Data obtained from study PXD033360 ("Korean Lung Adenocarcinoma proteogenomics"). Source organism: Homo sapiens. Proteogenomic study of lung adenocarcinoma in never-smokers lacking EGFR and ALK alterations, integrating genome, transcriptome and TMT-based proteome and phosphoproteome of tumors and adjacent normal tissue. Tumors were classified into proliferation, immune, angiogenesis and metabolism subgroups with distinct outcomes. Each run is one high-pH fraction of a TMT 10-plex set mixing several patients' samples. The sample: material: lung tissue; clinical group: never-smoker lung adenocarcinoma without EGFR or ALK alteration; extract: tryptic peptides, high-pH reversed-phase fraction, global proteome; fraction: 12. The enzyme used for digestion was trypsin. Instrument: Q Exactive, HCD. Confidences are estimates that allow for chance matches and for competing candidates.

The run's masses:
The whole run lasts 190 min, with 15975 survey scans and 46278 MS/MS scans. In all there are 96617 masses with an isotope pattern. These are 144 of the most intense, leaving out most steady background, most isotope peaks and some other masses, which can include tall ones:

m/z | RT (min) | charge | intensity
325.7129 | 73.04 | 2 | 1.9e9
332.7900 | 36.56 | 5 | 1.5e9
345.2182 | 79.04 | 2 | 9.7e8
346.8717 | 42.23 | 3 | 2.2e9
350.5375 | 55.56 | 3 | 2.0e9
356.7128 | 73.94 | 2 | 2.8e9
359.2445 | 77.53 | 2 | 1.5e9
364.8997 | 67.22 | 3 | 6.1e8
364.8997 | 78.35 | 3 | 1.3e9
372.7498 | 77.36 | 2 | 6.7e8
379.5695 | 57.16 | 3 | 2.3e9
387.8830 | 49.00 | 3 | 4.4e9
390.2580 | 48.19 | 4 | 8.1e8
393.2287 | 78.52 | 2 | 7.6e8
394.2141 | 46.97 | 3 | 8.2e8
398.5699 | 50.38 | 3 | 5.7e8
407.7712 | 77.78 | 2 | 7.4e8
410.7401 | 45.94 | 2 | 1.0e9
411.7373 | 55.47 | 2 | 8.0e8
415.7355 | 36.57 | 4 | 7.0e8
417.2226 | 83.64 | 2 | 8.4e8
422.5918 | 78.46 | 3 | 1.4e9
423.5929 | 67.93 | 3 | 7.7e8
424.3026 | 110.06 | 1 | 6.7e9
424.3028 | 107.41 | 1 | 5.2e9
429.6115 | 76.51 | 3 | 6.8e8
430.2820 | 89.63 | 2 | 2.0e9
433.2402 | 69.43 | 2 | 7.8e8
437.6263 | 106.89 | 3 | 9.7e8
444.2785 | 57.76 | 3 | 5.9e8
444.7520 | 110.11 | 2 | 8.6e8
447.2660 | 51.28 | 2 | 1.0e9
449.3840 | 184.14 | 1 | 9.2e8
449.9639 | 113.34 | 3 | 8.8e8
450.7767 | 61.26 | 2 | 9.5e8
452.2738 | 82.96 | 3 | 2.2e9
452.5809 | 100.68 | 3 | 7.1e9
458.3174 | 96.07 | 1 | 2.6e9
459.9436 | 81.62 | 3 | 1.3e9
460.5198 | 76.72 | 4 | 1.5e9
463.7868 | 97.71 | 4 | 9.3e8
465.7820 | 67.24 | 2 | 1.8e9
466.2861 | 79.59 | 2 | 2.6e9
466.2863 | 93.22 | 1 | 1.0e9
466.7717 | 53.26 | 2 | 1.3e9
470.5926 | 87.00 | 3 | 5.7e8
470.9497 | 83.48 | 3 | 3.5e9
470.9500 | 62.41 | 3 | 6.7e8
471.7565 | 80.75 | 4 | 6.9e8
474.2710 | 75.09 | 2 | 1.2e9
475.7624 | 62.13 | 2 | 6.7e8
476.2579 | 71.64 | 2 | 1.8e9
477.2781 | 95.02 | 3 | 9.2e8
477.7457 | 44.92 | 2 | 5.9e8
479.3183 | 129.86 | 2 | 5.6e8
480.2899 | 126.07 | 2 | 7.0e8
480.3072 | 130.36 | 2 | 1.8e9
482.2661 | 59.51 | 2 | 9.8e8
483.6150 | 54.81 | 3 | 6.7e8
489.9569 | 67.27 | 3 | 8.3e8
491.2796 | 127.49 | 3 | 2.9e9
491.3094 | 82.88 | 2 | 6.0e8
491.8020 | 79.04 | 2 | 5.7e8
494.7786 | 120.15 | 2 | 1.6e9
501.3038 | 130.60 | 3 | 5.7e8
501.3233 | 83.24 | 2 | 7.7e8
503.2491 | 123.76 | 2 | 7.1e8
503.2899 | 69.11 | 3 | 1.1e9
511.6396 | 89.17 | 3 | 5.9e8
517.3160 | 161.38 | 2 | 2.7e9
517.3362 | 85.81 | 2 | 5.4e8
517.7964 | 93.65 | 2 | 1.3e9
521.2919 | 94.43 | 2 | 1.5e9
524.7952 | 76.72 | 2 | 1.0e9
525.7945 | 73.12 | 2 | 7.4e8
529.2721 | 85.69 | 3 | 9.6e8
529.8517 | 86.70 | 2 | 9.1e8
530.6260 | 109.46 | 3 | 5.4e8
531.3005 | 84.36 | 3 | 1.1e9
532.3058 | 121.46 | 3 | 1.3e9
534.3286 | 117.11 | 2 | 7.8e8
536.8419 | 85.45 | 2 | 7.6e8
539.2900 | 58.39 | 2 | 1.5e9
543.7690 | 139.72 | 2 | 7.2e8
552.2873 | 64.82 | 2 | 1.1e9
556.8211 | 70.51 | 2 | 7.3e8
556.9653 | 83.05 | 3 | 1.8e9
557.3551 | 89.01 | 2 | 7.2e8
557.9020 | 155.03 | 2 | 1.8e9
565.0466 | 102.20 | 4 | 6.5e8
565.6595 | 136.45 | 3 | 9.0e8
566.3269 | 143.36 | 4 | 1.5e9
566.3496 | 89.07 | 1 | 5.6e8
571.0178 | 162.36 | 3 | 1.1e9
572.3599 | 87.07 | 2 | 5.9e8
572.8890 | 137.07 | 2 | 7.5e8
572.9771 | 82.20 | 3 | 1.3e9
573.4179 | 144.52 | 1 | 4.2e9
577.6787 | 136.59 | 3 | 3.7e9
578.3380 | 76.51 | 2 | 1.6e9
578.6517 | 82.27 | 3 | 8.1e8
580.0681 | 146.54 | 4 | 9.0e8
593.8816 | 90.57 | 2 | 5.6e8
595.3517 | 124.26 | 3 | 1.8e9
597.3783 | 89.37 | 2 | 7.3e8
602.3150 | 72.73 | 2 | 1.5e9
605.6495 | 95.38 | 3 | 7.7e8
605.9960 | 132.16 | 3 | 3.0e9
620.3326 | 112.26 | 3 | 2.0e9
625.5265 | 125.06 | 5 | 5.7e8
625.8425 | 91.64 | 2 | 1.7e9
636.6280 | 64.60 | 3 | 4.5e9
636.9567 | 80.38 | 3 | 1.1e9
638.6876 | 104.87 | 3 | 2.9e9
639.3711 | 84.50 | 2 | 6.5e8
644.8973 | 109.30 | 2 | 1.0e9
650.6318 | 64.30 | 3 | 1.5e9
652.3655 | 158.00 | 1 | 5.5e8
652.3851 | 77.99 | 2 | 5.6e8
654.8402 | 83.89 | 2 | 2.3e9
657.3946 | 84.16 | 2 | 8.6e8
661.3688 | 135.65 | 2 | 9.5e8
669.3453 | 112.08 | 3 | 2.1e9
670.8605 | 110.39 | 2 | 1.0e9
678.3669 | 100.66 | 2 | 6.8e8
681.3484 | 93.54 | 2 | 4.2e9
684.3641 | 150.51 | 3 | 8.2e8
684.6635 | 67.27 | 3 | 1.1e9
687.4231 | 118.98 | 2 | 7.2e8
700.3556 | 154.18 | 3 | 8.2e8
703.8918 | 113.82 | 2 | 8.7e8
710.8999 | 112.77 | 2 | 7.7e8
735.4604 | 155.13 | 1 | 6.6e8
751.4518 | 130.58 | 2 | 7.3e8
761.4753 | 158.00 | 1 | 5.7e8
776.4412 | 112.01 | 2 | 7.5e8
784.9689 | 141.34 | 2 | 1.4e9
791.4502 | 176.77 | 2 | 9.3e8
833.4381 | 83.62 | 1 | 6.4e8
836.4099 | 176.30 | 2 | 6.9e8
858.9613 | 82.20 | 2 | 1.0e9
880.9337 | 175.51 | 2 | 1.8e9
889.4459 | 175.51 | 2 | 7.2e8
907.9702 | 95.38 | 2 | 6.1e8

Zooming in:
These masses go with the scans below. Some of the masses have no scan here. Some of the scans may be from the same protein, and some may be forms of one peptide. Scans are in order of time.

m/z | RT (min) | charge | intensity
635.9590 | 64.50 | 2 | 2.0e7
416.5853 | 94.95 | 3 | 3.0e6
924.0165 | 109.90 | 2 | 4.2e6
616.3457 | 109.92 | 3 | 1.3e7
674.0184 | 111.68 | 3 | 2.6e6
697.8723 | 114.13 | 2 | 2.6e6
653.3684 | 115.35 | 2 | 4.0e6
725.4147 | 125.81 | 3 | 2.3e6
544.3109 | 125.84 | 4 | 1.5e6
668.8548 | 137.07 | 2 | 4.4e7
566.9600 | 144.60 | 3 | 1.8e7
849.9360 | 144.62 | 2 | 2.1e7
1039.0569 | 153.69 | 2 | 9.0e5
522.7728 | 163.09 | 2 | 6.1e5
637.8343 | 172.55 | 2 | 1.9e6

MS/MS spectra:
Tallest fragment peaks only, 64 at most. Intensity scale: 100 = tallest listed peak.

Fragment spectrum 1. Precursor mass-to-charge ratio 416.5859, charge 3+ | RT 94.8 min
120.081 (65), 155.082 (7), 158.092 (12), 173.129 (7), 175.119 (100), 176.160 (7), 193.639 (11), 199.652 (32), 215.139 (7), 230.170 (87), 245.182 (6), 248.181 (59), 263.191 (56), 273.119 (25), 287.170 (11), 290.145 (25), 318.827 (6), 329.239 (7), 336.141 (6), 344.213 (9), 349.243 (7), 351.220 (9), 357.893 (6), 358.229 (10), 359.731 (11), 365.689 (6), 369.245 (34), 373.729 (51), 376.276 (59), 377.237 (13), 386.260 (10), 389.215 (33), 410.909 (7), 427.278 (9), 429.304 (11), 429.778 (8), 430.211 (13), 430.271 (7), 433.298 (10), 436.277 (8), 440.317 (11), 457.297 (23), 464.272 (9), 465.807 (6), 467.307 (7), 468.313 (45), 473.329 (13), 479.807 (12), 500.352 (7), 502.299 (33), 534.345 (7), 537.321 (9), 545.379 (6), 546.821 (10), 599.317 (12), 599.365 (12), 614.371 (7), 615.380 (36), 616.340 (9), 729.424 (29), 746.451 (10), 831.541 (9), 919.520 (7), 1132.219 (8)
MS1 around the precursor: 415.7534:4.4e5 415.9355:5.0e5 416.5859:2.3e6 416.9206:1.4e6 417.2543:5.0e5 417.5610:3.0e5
Annotated peaks: y1 = 175.119 | intact tag = 230.170 | imm(F) = 120.081 | b4^2 = 373.729 | b2-NH3 = 468.313 | b3-NH3 = 615.380 | y3 = 389.215 | y4 = 502.299 | b4-NH3 = 729.424 | y2 = 290.145 | y2-NH3 = 273.119 | y1-NH3 = 158.092 | y5-NH3 = 599.317 | b6^2 = 479.807 | b1^2 = 193.639 | b4 = 746.451 | b7^2 = 537.321 | y5 = 616.340 | precursor-NH3^3 = 410.909 | b5^2 = 430.271
Call: [TMT6plex]-RVFNIVDR
How sure: 0.99
Protein: E3 ubiquitin-protein ligase listerin (LTN1, O94822)

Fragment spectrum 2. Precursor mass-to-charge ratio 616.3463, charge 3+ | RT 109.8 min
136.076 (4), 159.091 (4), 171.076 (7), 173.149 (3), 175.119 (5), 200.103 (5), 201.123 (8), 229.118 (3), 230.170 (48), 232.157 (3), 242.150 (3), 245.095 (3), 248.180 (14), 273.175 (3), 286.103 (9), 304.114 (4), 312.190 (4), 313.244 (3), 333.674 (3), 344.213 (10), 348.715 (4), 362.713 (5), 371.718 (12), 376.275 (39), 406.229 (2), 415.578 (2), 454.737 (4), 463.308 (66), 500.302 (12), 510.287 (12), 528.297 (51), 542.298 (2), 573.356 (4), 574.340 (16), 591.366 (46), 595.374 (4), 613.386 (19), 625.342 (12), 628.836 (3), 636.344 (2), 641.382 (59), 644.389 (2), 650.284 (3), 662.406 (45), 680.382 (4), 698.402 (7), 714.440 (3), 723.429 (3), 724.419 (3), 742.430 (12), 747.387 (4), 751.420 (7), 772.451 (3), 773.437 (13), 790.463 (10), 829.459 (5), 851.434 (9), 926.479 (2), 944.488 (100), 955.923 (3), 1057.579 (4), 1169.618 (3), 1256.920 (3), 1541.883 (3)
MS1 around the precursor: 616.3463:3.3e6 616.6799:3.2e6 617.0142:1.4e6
Annotated peaks: b8 = 944.488 | y2 = 463.308 | b5 = 641.382 | b4 = 528.297 | intact tag = 230.170 | y3 = 591.366 | y4 = 662.406 | y1 = 376.275 | a5 = 613.386 | y3-NH3 = 574.340 | y5-NH3 = 773.437 | b4-H2O = 510.287 | b6 = 742.430 | a4 = 500.302 | b2 = 344.213 | y5 = 790.463 | internal-TSD-H2O = 286.103 | internal-SL = 201.123 | b7 = 829.459 | internal-QA = 200.103 | b9 = 1057.579 | internal-TSD = 304.114 | y3-H2O = 573.356 | internal-DL = 229.118 | b6-H2O = 724.419 | internal-LQ = 242.150 | y5-H2O = 772.451 | y2^2 = 232.157 | y4-H2O = 644.389 | b8-H2O = 926.479
Call: [TMT6plex]-GGPSLTSDLQAQSK[TMT6plex]
How sure: 0.99
Protein: Vitronectin (VTN, P04004)

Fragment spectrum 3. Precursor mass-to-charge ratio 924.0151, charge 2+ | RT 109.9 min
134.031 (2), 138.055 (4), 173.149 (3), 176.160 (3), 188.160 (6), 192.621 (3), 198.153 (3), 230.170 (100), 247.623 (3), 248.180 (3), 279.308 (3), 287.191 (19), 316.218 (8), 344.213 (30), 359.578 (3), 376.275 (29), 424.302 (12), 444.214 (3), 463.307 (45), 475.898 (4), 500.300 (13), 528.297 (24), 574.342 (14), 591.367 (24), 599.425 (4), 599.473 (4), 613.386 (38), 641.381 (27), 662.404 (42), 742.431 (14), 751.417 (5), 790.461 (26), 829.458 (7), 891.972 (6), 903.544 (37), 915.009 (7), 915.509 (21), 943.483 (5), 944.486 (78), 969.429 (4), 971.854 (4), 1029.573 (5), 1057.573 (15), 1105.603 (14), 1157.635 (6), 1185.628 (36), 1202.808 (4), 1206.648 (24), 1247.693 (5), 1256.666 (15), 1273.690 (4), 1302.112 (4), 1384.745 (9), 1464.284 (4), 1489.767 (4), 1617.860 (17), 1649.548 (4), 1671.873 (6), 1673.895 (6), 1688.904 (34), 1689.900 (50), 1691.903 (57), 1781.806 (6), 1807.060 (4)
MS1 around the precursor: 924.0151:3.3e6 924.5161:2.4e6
Same neutral mass as scan 2, in a different charge state and at about the same time. Shared peaks include scan 2's b7, b8, b9, y1, y2, y3, y4 and y5.
Annotated peaks: intact tag = 230.170 | b8 = 944.486 | y2 = 463.307 | y4 = 662.404 | a5 = 613.386 | y6 = 903.544 | b10 = 1185.628 | b2 = 344.213 | y1 = 376.275 | b5 = 641.381 | y5 = 790.461 | y9 = 1206.648 | y3 = 591.367 | b4 = 528.297 | precursor-NH3^2 = 915.509 | b1 = 287.191 | b11 = 1256.666 | b9 = 1057.573 | y8 = 1105.603 | b6 = 742.431 | y3-NH3 = 574.342 | a4 = 500.300 | a2 = 316.218 | precursor-H2O^2 = 915.009 | b7 = 829.458 | a10 = 1157.635 | a9 = 1029.573
Call: [TMT6plex]-GGPSLTSDLQAQSK[TMT6plex]
How sure: 0.99
Protein: Vitronectin (VTN, P04004)

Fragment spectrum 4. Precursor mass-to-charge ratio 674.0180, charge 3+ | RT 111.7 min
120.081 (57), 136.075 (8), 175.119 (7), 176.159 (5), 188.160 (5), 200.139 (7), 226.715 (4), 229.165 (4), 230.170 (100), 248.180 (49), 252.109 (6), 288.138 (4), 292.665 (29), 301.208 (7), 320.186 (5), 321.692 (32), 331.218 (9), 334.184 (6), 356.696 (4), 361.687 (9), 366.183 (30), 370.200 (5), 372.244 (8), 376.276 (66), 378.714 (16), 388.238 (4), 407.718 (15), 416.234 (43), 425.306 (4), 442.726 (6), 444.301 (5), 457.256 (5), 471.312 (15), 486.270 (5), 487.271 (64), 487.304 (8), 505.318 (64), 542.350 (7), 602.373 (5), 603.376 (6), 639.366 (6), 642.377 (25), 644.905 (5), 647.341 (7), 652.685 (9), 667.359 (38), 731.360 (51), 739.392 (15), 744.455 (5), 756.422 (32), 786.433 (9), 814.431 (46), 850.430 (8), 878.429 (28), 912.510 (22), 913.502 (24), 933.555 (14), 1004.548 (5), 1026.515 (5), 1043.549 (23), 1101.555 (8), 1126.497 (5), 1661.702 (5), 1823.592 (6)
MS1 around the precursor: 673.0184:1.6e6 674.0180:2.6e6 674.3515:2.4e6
Annotated peaks: intact tag = 230.170 | y1 = 376.276 | y2 = 505.318 | b3 = 487.271 | imm(F) = 120.081 | b5 = 731.360 | b6-CH4SO = 814.431 | b2 = 416.234 | b5-CH4SO = 667.359 | y3^2 = 321.692 | y4 = 756.422 | b6 = 878.429 | y3 = 642.377 | b7-CH4SO = 913.502 | y7 = 1043.549 | y6 = 912.510 | y4^2 = 378.714 | y4-NH3 = 739.392 | precursor-CH4SO^3 = 652.685 | y2-H2O = 487.304 | a6 = 850.430 | b9-CH4SO = 1101.555 | b1 = 301.208 | internal-NH = 252.109 | y7-NH3 = 1026.515 | y4-NH3^2 = 370.200 | internal-VMG = 288.138 | a2 = 388.238
Call: [TMT6plex]-ADAPM[Oxidation]FVMGVNHEK[TMT6plex]
How sure: 0.98
Protein: Glyceraldehyde-3-phosphate dehydrogenase (GAPDH, P04406)

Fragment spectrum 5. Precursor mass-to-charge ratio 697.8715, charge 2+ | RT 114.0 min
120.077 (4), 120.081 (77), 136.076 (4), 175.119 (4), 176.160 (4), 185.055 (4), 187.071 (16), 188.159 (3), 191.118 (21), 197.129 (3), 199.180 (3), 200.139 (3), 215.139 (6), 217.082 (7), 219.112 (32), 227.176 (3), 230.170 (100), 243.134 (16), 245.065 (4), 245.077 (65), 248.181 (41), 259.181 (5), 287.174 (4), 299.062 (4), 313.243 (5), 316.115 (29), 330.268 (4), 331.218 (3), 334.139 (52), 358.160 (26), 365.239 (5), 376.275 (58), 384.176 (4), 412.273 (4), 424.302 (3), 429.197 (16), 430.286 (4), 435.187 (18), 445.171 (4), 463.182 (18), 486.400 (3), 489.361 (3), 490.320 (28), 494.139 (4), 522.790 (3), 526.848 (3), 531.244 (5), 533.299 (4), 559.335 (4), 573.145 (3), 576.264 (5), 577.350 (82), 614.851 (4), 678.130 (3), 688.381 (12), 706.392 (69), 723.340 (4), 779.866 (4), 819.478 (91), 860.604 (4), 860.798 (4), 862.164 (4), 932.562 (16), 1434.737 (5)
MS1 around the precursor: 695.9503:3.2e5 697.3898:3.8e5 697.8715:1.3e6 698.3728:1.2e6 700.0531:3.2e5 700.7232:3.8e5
Annotated peaks: intact tag = 230.170 | y5 = 819.478 | y3 = 577.350 | imm(F) = 120.081 | y4 = 706.392 | internal-DE = 245.077 | y1 = 376.275 | b3 = 334.139 | b2 = 219.112 | internal-ADE = 316.115 | y2 = 490.320 | internal-DEI = 358.160 | a2 = 191.118 | a4 = 435.187 | b4 = 463.182 | internal-EI = 243.134 | internal-ADEI = 429.197 | y6 = 932.562 | internal-AD = 187.071 | y4-H2O = 688.381 | internal-ES = 217.082 | internal-EI-CO = 215.139 | b5 = 576.264 | b4-H2O = 445.171 | y3-H2O = 559.335 | y7-NH3^2 = 522.790 | internal-IL-CO = 199.180 | internal-IL = 227.176
Call: FADEILESNK[TMT6plex]
How sure: 0.99
Protein: E3 ubiquitin-protein ligase listerin (LTN1, O94822)

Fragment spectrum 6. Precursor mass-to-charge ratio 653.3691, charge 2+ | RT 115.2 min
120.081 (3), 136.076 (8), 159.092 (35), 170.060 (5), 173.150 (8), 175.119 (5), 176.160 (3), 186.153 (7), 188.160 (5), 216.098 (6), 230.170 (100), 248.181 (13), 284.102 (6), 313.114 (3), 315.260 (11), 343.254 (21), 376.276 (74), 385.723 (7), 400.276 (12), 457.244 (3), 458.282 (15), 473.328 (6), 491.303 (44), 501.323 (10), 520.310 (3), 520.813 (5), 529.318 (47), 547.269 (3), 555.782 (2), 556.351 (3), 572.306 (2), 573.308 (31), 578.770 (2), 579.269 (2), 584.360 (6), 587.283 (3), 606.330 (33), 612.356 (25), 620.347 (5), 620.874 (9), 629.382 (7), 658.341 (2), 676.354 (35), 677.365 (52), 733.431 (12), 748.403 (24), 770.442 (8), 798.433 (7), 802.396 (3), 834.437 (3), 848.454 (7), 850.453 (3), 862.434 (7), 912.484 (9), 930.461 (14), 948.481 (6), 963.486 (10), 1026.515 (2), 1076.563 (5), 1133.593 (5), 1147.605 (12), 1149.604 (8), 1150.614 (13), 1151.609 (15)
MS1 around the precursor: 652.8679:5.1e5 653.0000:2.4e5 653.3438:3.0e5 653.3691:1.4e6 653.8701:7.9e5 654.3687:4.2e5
Annotated peaks: intact tag = 230.170 | y1 = 376.276 | y2 = 491.303 | b3 = 573.308 | b1 = 343.254 | b2 = 458.282 | b6 = 930.461 | y4 = 733.431 | a1 = 315.260 | y6 = 963.486 | y5 = 848.454 | y3 = 620.347
Call: [TMT6plex]-IDDLEDK[TMT6plex]
How sure: 0.99
Protein: Isoform 2 of Tropomyosin alpha-3 chain (TPM3, P06753-2)

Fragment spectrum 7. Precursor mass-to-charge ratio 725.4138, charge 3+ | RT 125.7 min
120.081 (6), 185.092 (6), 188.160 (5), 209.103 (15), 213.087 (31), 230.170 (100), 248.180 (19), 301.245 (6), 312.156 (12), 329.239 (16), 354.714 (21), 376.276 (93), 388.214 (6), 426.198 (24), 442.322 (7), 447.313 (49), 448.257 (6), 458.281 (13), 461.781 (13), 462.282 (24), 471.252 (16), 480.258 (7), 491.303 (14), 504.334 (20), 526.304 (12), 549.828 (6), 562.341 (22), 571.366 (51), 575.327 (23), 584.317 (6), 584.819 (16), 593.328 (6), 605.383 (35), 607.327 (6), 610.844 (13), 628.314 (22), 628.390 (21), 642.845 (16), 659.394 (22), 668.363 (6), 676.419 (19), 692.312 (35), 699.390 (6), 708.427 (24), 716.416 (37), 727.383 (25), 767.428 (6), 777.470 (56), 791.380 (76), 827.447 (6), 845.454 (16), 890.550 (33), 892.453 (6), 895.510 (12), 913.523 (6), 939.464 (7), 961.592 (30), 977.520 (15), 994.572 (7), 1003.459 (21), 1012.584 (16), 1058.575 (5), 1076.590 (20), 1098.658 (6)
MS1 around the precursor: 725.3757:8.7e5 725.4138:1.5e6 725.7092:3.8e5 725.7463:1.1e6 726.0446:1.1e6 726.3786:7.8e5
Annotated peaks: intact tag = 230.170 | y1 = 376.276 | y5 = 777.470 | y3 = 605.383 | y6 = 890.550 | y7 = 961.592 | y4-NH3 = 659.394 | b4 = 628.390 | y2 = 504.334 | b8 = 1076.590 | y4 = 676.419 | b10^2 = 642.845 | b8-CH4SO = 1012.584 | b1 = 329.239 | b7 = 977.520 | b2 = 458.281 | y8 = 1098.658 | b7-CH4SO = 913.523 | y8^2 = 549.828 | b11^2 = 699.390 | a1 = 301.245 | b9^2 = 607.327 | b8-H2O = 1058.575
Call: [TMT6plex]-VEGLM[Oxidation]TTVHAITATQK[TMT6plex]
How sure: 0.98
Protein: Glyceraldehyde-3-phosphate dehydrogenase (GAPDH, P04406)

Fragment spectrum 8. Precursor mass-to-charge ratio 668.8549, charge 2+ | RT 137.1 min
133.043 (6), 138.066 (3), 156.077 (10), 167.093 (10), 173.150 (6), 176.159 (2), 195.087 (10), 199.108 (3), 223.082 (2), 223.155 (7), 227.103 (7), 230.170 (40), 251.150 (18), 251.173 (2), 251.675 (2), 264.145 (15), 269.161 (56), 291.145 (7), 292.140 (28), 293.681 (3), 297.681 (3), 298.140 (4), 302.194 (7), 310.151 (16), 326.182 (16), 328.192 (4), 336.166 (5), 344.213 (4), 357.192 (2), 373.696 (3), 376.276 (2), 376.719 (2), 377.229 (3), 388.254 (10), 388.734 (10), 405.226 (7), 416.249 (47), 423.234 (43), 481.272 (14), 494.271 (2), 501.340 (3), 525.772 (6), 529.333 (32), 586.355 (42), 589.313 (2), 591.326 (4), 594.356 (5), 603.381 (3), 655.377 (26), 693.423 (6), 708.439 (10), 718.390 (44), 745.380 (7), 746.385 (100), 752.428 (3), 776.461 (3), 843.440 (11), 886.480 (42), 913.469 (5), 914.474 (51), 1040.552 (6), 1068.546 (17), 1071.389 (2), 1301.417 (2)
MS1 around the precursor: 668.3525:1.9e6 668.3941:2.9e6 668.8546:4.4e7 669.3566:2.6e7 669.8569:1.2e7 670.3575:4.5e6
Annotated peaks: b4 = 746.385 | y2 = 269.161 | b6 = 914.474 | b1 = 416.249 | a4 = 718.390 | y4 = 423.234 | a6 = 886.480 | b3 = 586.355 | intact tag = 230.170 | b2 = 529.333 | internal-PGH = 292.140 | y2-H2O = 251.150 | b8 = 1068.546 | y3 = 326.182 | b5 = 843.440 | internal-GH = 195.087 | internal-GH-CO = 167.093 | a1 = 388.254 | y4-H2O = 405.226 | a8 = 1040.552 | imm(C(cam)) = 133.043 | y6 = 591.326 | a2 = 501.340 | y5 = 494.271
Call: [TMT6plex]-WLGC[Carbamidomethyl]PAPGHL
How sure: 0.99
Protein: Vitronectin (VTN, P04004)

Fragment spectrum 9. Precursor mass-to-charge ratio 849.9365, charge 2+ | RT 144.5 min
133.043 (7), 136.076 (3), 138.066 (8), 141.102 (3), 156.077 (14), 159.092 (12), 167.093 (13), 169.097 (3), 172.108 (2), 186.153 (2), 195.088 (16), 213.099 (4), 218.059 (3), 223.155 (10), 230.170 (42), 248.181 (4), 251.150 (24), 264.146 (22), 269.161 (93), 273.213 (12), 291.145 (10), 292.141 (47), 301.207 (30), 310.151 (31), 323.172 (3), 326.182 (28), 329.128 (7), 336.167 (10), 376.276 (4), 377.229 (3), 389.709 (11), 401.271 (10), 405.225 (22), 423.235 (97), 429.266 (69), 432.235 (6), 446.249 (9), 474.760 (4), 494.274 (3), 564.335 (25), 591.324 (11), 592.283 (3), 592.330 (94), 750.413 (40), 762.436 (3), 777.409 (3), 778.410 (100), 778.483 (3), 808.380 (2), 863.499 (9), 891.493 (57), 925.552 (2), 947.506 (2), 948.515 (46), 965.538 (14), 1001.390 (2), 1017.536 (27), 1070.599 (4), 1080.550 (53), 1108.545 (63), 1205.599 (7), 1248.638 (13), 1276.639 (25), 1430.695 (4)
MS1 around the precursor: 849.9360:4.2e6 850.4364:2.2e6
Relative to scan 8, this peptide measures about 362.16 Da heavier. Recurring here: scan 8's y2, y3, y4, y5 and y6. Moved by the same mass: that scan's b1 to 778.410 (b4 here), b2 to 891.493 (b5 here), b3 to 948.515 (b6 here), b4 to 1108.545 (b7 here), b5 to 1205.599 (b8 here).
Annotated peaks: b4 = 778.410 | y4 = 423.235 | b3 = 592.330 | y2 = 269.161 | b2 = 429.266 | b7 = 1108.545 | b5 = 891.493 | a7 = 1080.550 | internal-PGH = 292.141 | b6 = 948.515 | intact tag = 230.170 | a4 = 750.413 | b1 = 301.207 | y3 = 326.182 | b9 = 1276.639 | a3 = 564.335 | y2-H2O = 251.150 | y4-H2O = 405.225 | internal-GH = 195.088 | a9 = 1248.638 | internal-GH-CO = 167.093 | a1 = 273.213 | imm(W) = 159.092 | y6 = 591.324 | a2 = 401.271 | a5 = 863.499 | b8 = 1205.599 | imm(C(cam)) = 133.043 | internal-C[Carbamidomethyl]PA = 329.128 | y5 = 494.274 | internal-GC[Carbamidomethyl] = 218.059 | internal-PA = 169.097 | internal-PA-CO = 141.102 | imm(Y) = 136.076 | internal-PAPG = 323.172 | y8 = 808.380
Call: [TMT6plex]-AQYWLGC[Carbamidomethyl]PAPGHL
How sure: 0.99
Protein: Vitronectin (VTN, P04004)

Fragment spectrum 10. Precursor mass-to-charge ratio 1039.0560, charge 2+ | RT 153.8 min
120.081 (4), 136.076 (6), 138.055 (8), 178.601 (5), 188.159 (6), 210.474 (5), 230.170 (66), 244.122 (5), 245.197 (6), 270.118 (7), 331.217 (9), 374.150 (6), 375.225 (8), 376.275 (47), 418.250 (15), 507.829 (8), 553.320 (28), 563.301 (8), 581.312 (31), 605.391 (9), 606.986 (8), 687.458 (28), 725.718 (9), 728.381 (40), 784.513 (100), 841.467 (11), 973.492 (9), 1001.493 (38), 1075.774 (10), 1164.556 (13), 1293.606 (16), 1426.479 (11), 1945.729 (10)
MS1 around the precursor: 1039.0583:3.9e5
Annotated peaks: y5 = 784.513 | intact tag = 230.170 | y1 = 376.275 | b4 = 728.381 | b6 = 1001.493 | b3 = 581.312 | y4 = 687.458 | a3 = 553.320 | b8 = 1293.606 | b2 = 418.250 | b7 = 1164.556 | b5 = 841.467 | b1 = 331.217 | b3-H2O = 563.301 | imm(Y) = 136.076 | imm(F) = 120.081
Call: [TMT6plex]-TSYFLC[Carbamidomethyl]YEPPTIK[TMT6plex]
How sure: 0.99
Protein: Glucose 1,6-bisphosphate synthase (PGM2L1, Q6PCE3)

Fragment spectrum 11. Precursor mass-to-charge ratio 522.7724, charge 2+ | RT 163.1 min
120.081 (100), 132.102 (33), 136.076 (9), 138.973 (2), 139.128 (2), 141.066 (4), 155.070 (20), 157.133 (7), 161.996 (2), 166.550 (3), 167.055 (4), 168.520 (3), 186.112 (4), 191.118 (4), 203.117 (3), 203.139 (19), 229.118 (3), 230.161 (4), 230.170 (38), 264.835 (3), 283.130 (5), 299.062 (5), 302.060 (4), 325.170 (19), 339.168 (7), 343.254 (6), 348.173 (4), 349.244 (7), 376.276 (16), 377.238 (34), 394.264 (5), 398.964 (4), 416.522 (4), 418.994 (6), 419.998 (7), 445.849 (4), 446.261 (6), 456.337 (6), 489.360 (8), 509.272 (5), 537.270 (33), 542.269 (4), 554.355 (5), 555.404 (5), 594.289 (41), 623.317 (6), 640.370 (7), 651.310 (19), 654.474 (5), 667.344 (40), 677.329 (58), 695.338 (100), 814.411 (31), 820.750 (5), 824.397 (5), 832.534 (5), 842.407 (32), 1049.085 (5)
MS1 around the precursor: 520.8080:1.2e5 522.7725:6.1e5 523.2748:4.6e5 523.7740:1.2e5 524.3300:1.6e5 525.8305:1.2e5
Annotated peaks: imm(F) = 120.081 | b4 = 695.338 | b4-H2O = 677.329 | b3 = 594.289 | a4 = 667.344 | intact tag = 230.170 | b1 = 377.238 | y1 = 132.102 | b2 = 537.270 | b5 = 842.407 | a5 = 814.411 | y2 = 203.139 | a1 = 349.244 | b5-H2O = 824.397 | a2 = 509.272
Call: [TMT6plex]-FC[Carbamidomethyl]GTFAI
How sure: 0.99
Protein: Glucose 1,6-bisphosphate synthase (PGM2L1, Q6PCE3)

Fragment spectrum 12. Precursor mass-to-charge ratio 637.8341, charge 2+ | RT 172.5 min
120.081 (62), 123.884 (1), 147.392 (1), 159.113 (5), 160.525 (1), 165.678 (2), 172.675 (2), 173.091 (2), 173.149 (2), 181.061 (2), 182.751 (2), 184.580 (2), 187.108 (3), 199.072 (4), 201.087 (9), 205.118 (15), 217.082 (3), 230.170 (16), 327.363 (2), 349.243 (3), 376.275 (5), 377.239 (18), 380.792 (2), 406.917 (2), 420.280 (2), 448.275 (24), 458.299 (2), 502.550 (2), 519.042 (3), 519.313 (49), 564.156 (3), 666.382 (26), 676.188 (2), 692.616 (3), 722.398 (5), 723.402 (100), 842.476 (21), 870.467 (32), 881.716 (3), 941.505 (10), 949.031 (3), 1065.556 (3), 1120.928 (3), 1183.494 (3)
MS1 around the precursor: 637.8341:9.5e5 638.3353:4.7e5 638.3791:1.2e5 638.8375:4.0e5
Annotated peaks: b5 = 723.402 | imm(F) = 120.081 | b3 = 519.313 | b6 = 870.467 | b4 = 666.382 | b2 = 448.275 | a6 = 842.476 | b1 = 377.239 | intact tag = 230.170 | y2 = 205.118 | b7 = 941.505 | internal-AE = 201.087 | internal-ES-H2O = 199.072 | y2-H2O = 187.108 | a1 = 349.243 | internal-ES = 217.082 | a2 = 420.280 | internal-AE-CO = 173.091
Call: [TMT6plex]-FAAFGFAESV
How sure: 0.99
Protein: Epidermal retinol dehydrogenase 2 (SDR16C5, Q8N3Y7)

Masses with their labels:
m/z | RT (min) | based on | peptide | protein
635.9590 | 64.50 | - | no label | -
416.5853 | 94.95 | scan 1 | [TMT6plex]-RVFNIVDR | LTN1
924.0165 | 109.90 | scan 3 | [TMT6plex]-GGPSLTSDLQAQSK[TMT6plex] | VTN
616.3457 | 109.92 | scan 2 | [TMT6plex]-GGPSLTSDLQAQSK[TMT6plex] | VTN
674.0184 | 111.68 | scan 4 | [TMT6plex]-ADAPM[Oxidation]FVMGVNHEK[TMT6plex] | GAPDH
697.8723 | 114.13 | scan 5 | FADEILESNK[TMT6plex] | LTN1
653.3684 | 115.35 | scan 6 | [TMT6plex]-IDDLEDK[TMT6plex] | TPM3
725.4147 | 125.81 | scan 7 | [TMT6plex]-VEGLM[Oxidation]TTVHAITATQK[TMT6plex] | GAPDH
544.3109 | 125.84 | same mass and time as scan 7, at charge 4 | [TMT6plex]-VEGLM[Oxidation]TTVHAITATQK[TMT6plex] | GAPDH
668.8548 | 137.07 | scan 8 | [TMT6plex]-WLGC[Carbamidomethyl]PAPGHL | VTN
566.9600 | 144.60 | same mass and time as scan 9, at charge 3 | [TMT6plex]-AQYWLGC[Carbamidomethyl]PAPGHL | VTN
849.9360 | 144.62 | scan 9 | [TMT6plex]-AQYWLGC[Carbamidomethyl]PAPGHL | VTN
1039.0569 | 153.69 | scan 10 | [TMT6plex]-TSYFLC[Carbamidomethyl]YEPPTIK[TMT6plex] | PGM2L1
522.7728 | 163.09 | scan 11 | [TMT6plex]-FC[Carbamidomethyl]GTFAI | PGM2L1
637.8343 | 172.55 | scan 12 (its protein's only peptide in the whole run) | [TMT6plex]-FAAFGFAESV | SDR16C5 (rests on one peptide)

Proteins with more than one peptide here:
- Scans 1 and 5: 2 peptides of E3 ubiquitin-protein ligase listerin (LTN1, O94822). These scans cover residues 541-550 and 1589-1596 of its 1766 residues.
- Scans 2, 3, 8 and 9: 3 peptides of Vitronectin (VTN, P04004). These scans cover residues 94-107 and 466-478 of its 478 residues.
- Scans 4 and 7: 2 peptides of Glyceraldehyde-3-phosphate dehydrogenase (GAPDH, P04406). These scans cover residues 126-139 and 171-186 of its 335 residues.
- Scans 10 and 11: 2 peptides of Glucose 1,6-bisphosphate synthase (PGM2L1, Q6PCE3). These scans cover residues 489-501 and 519-525 of its 622 residues.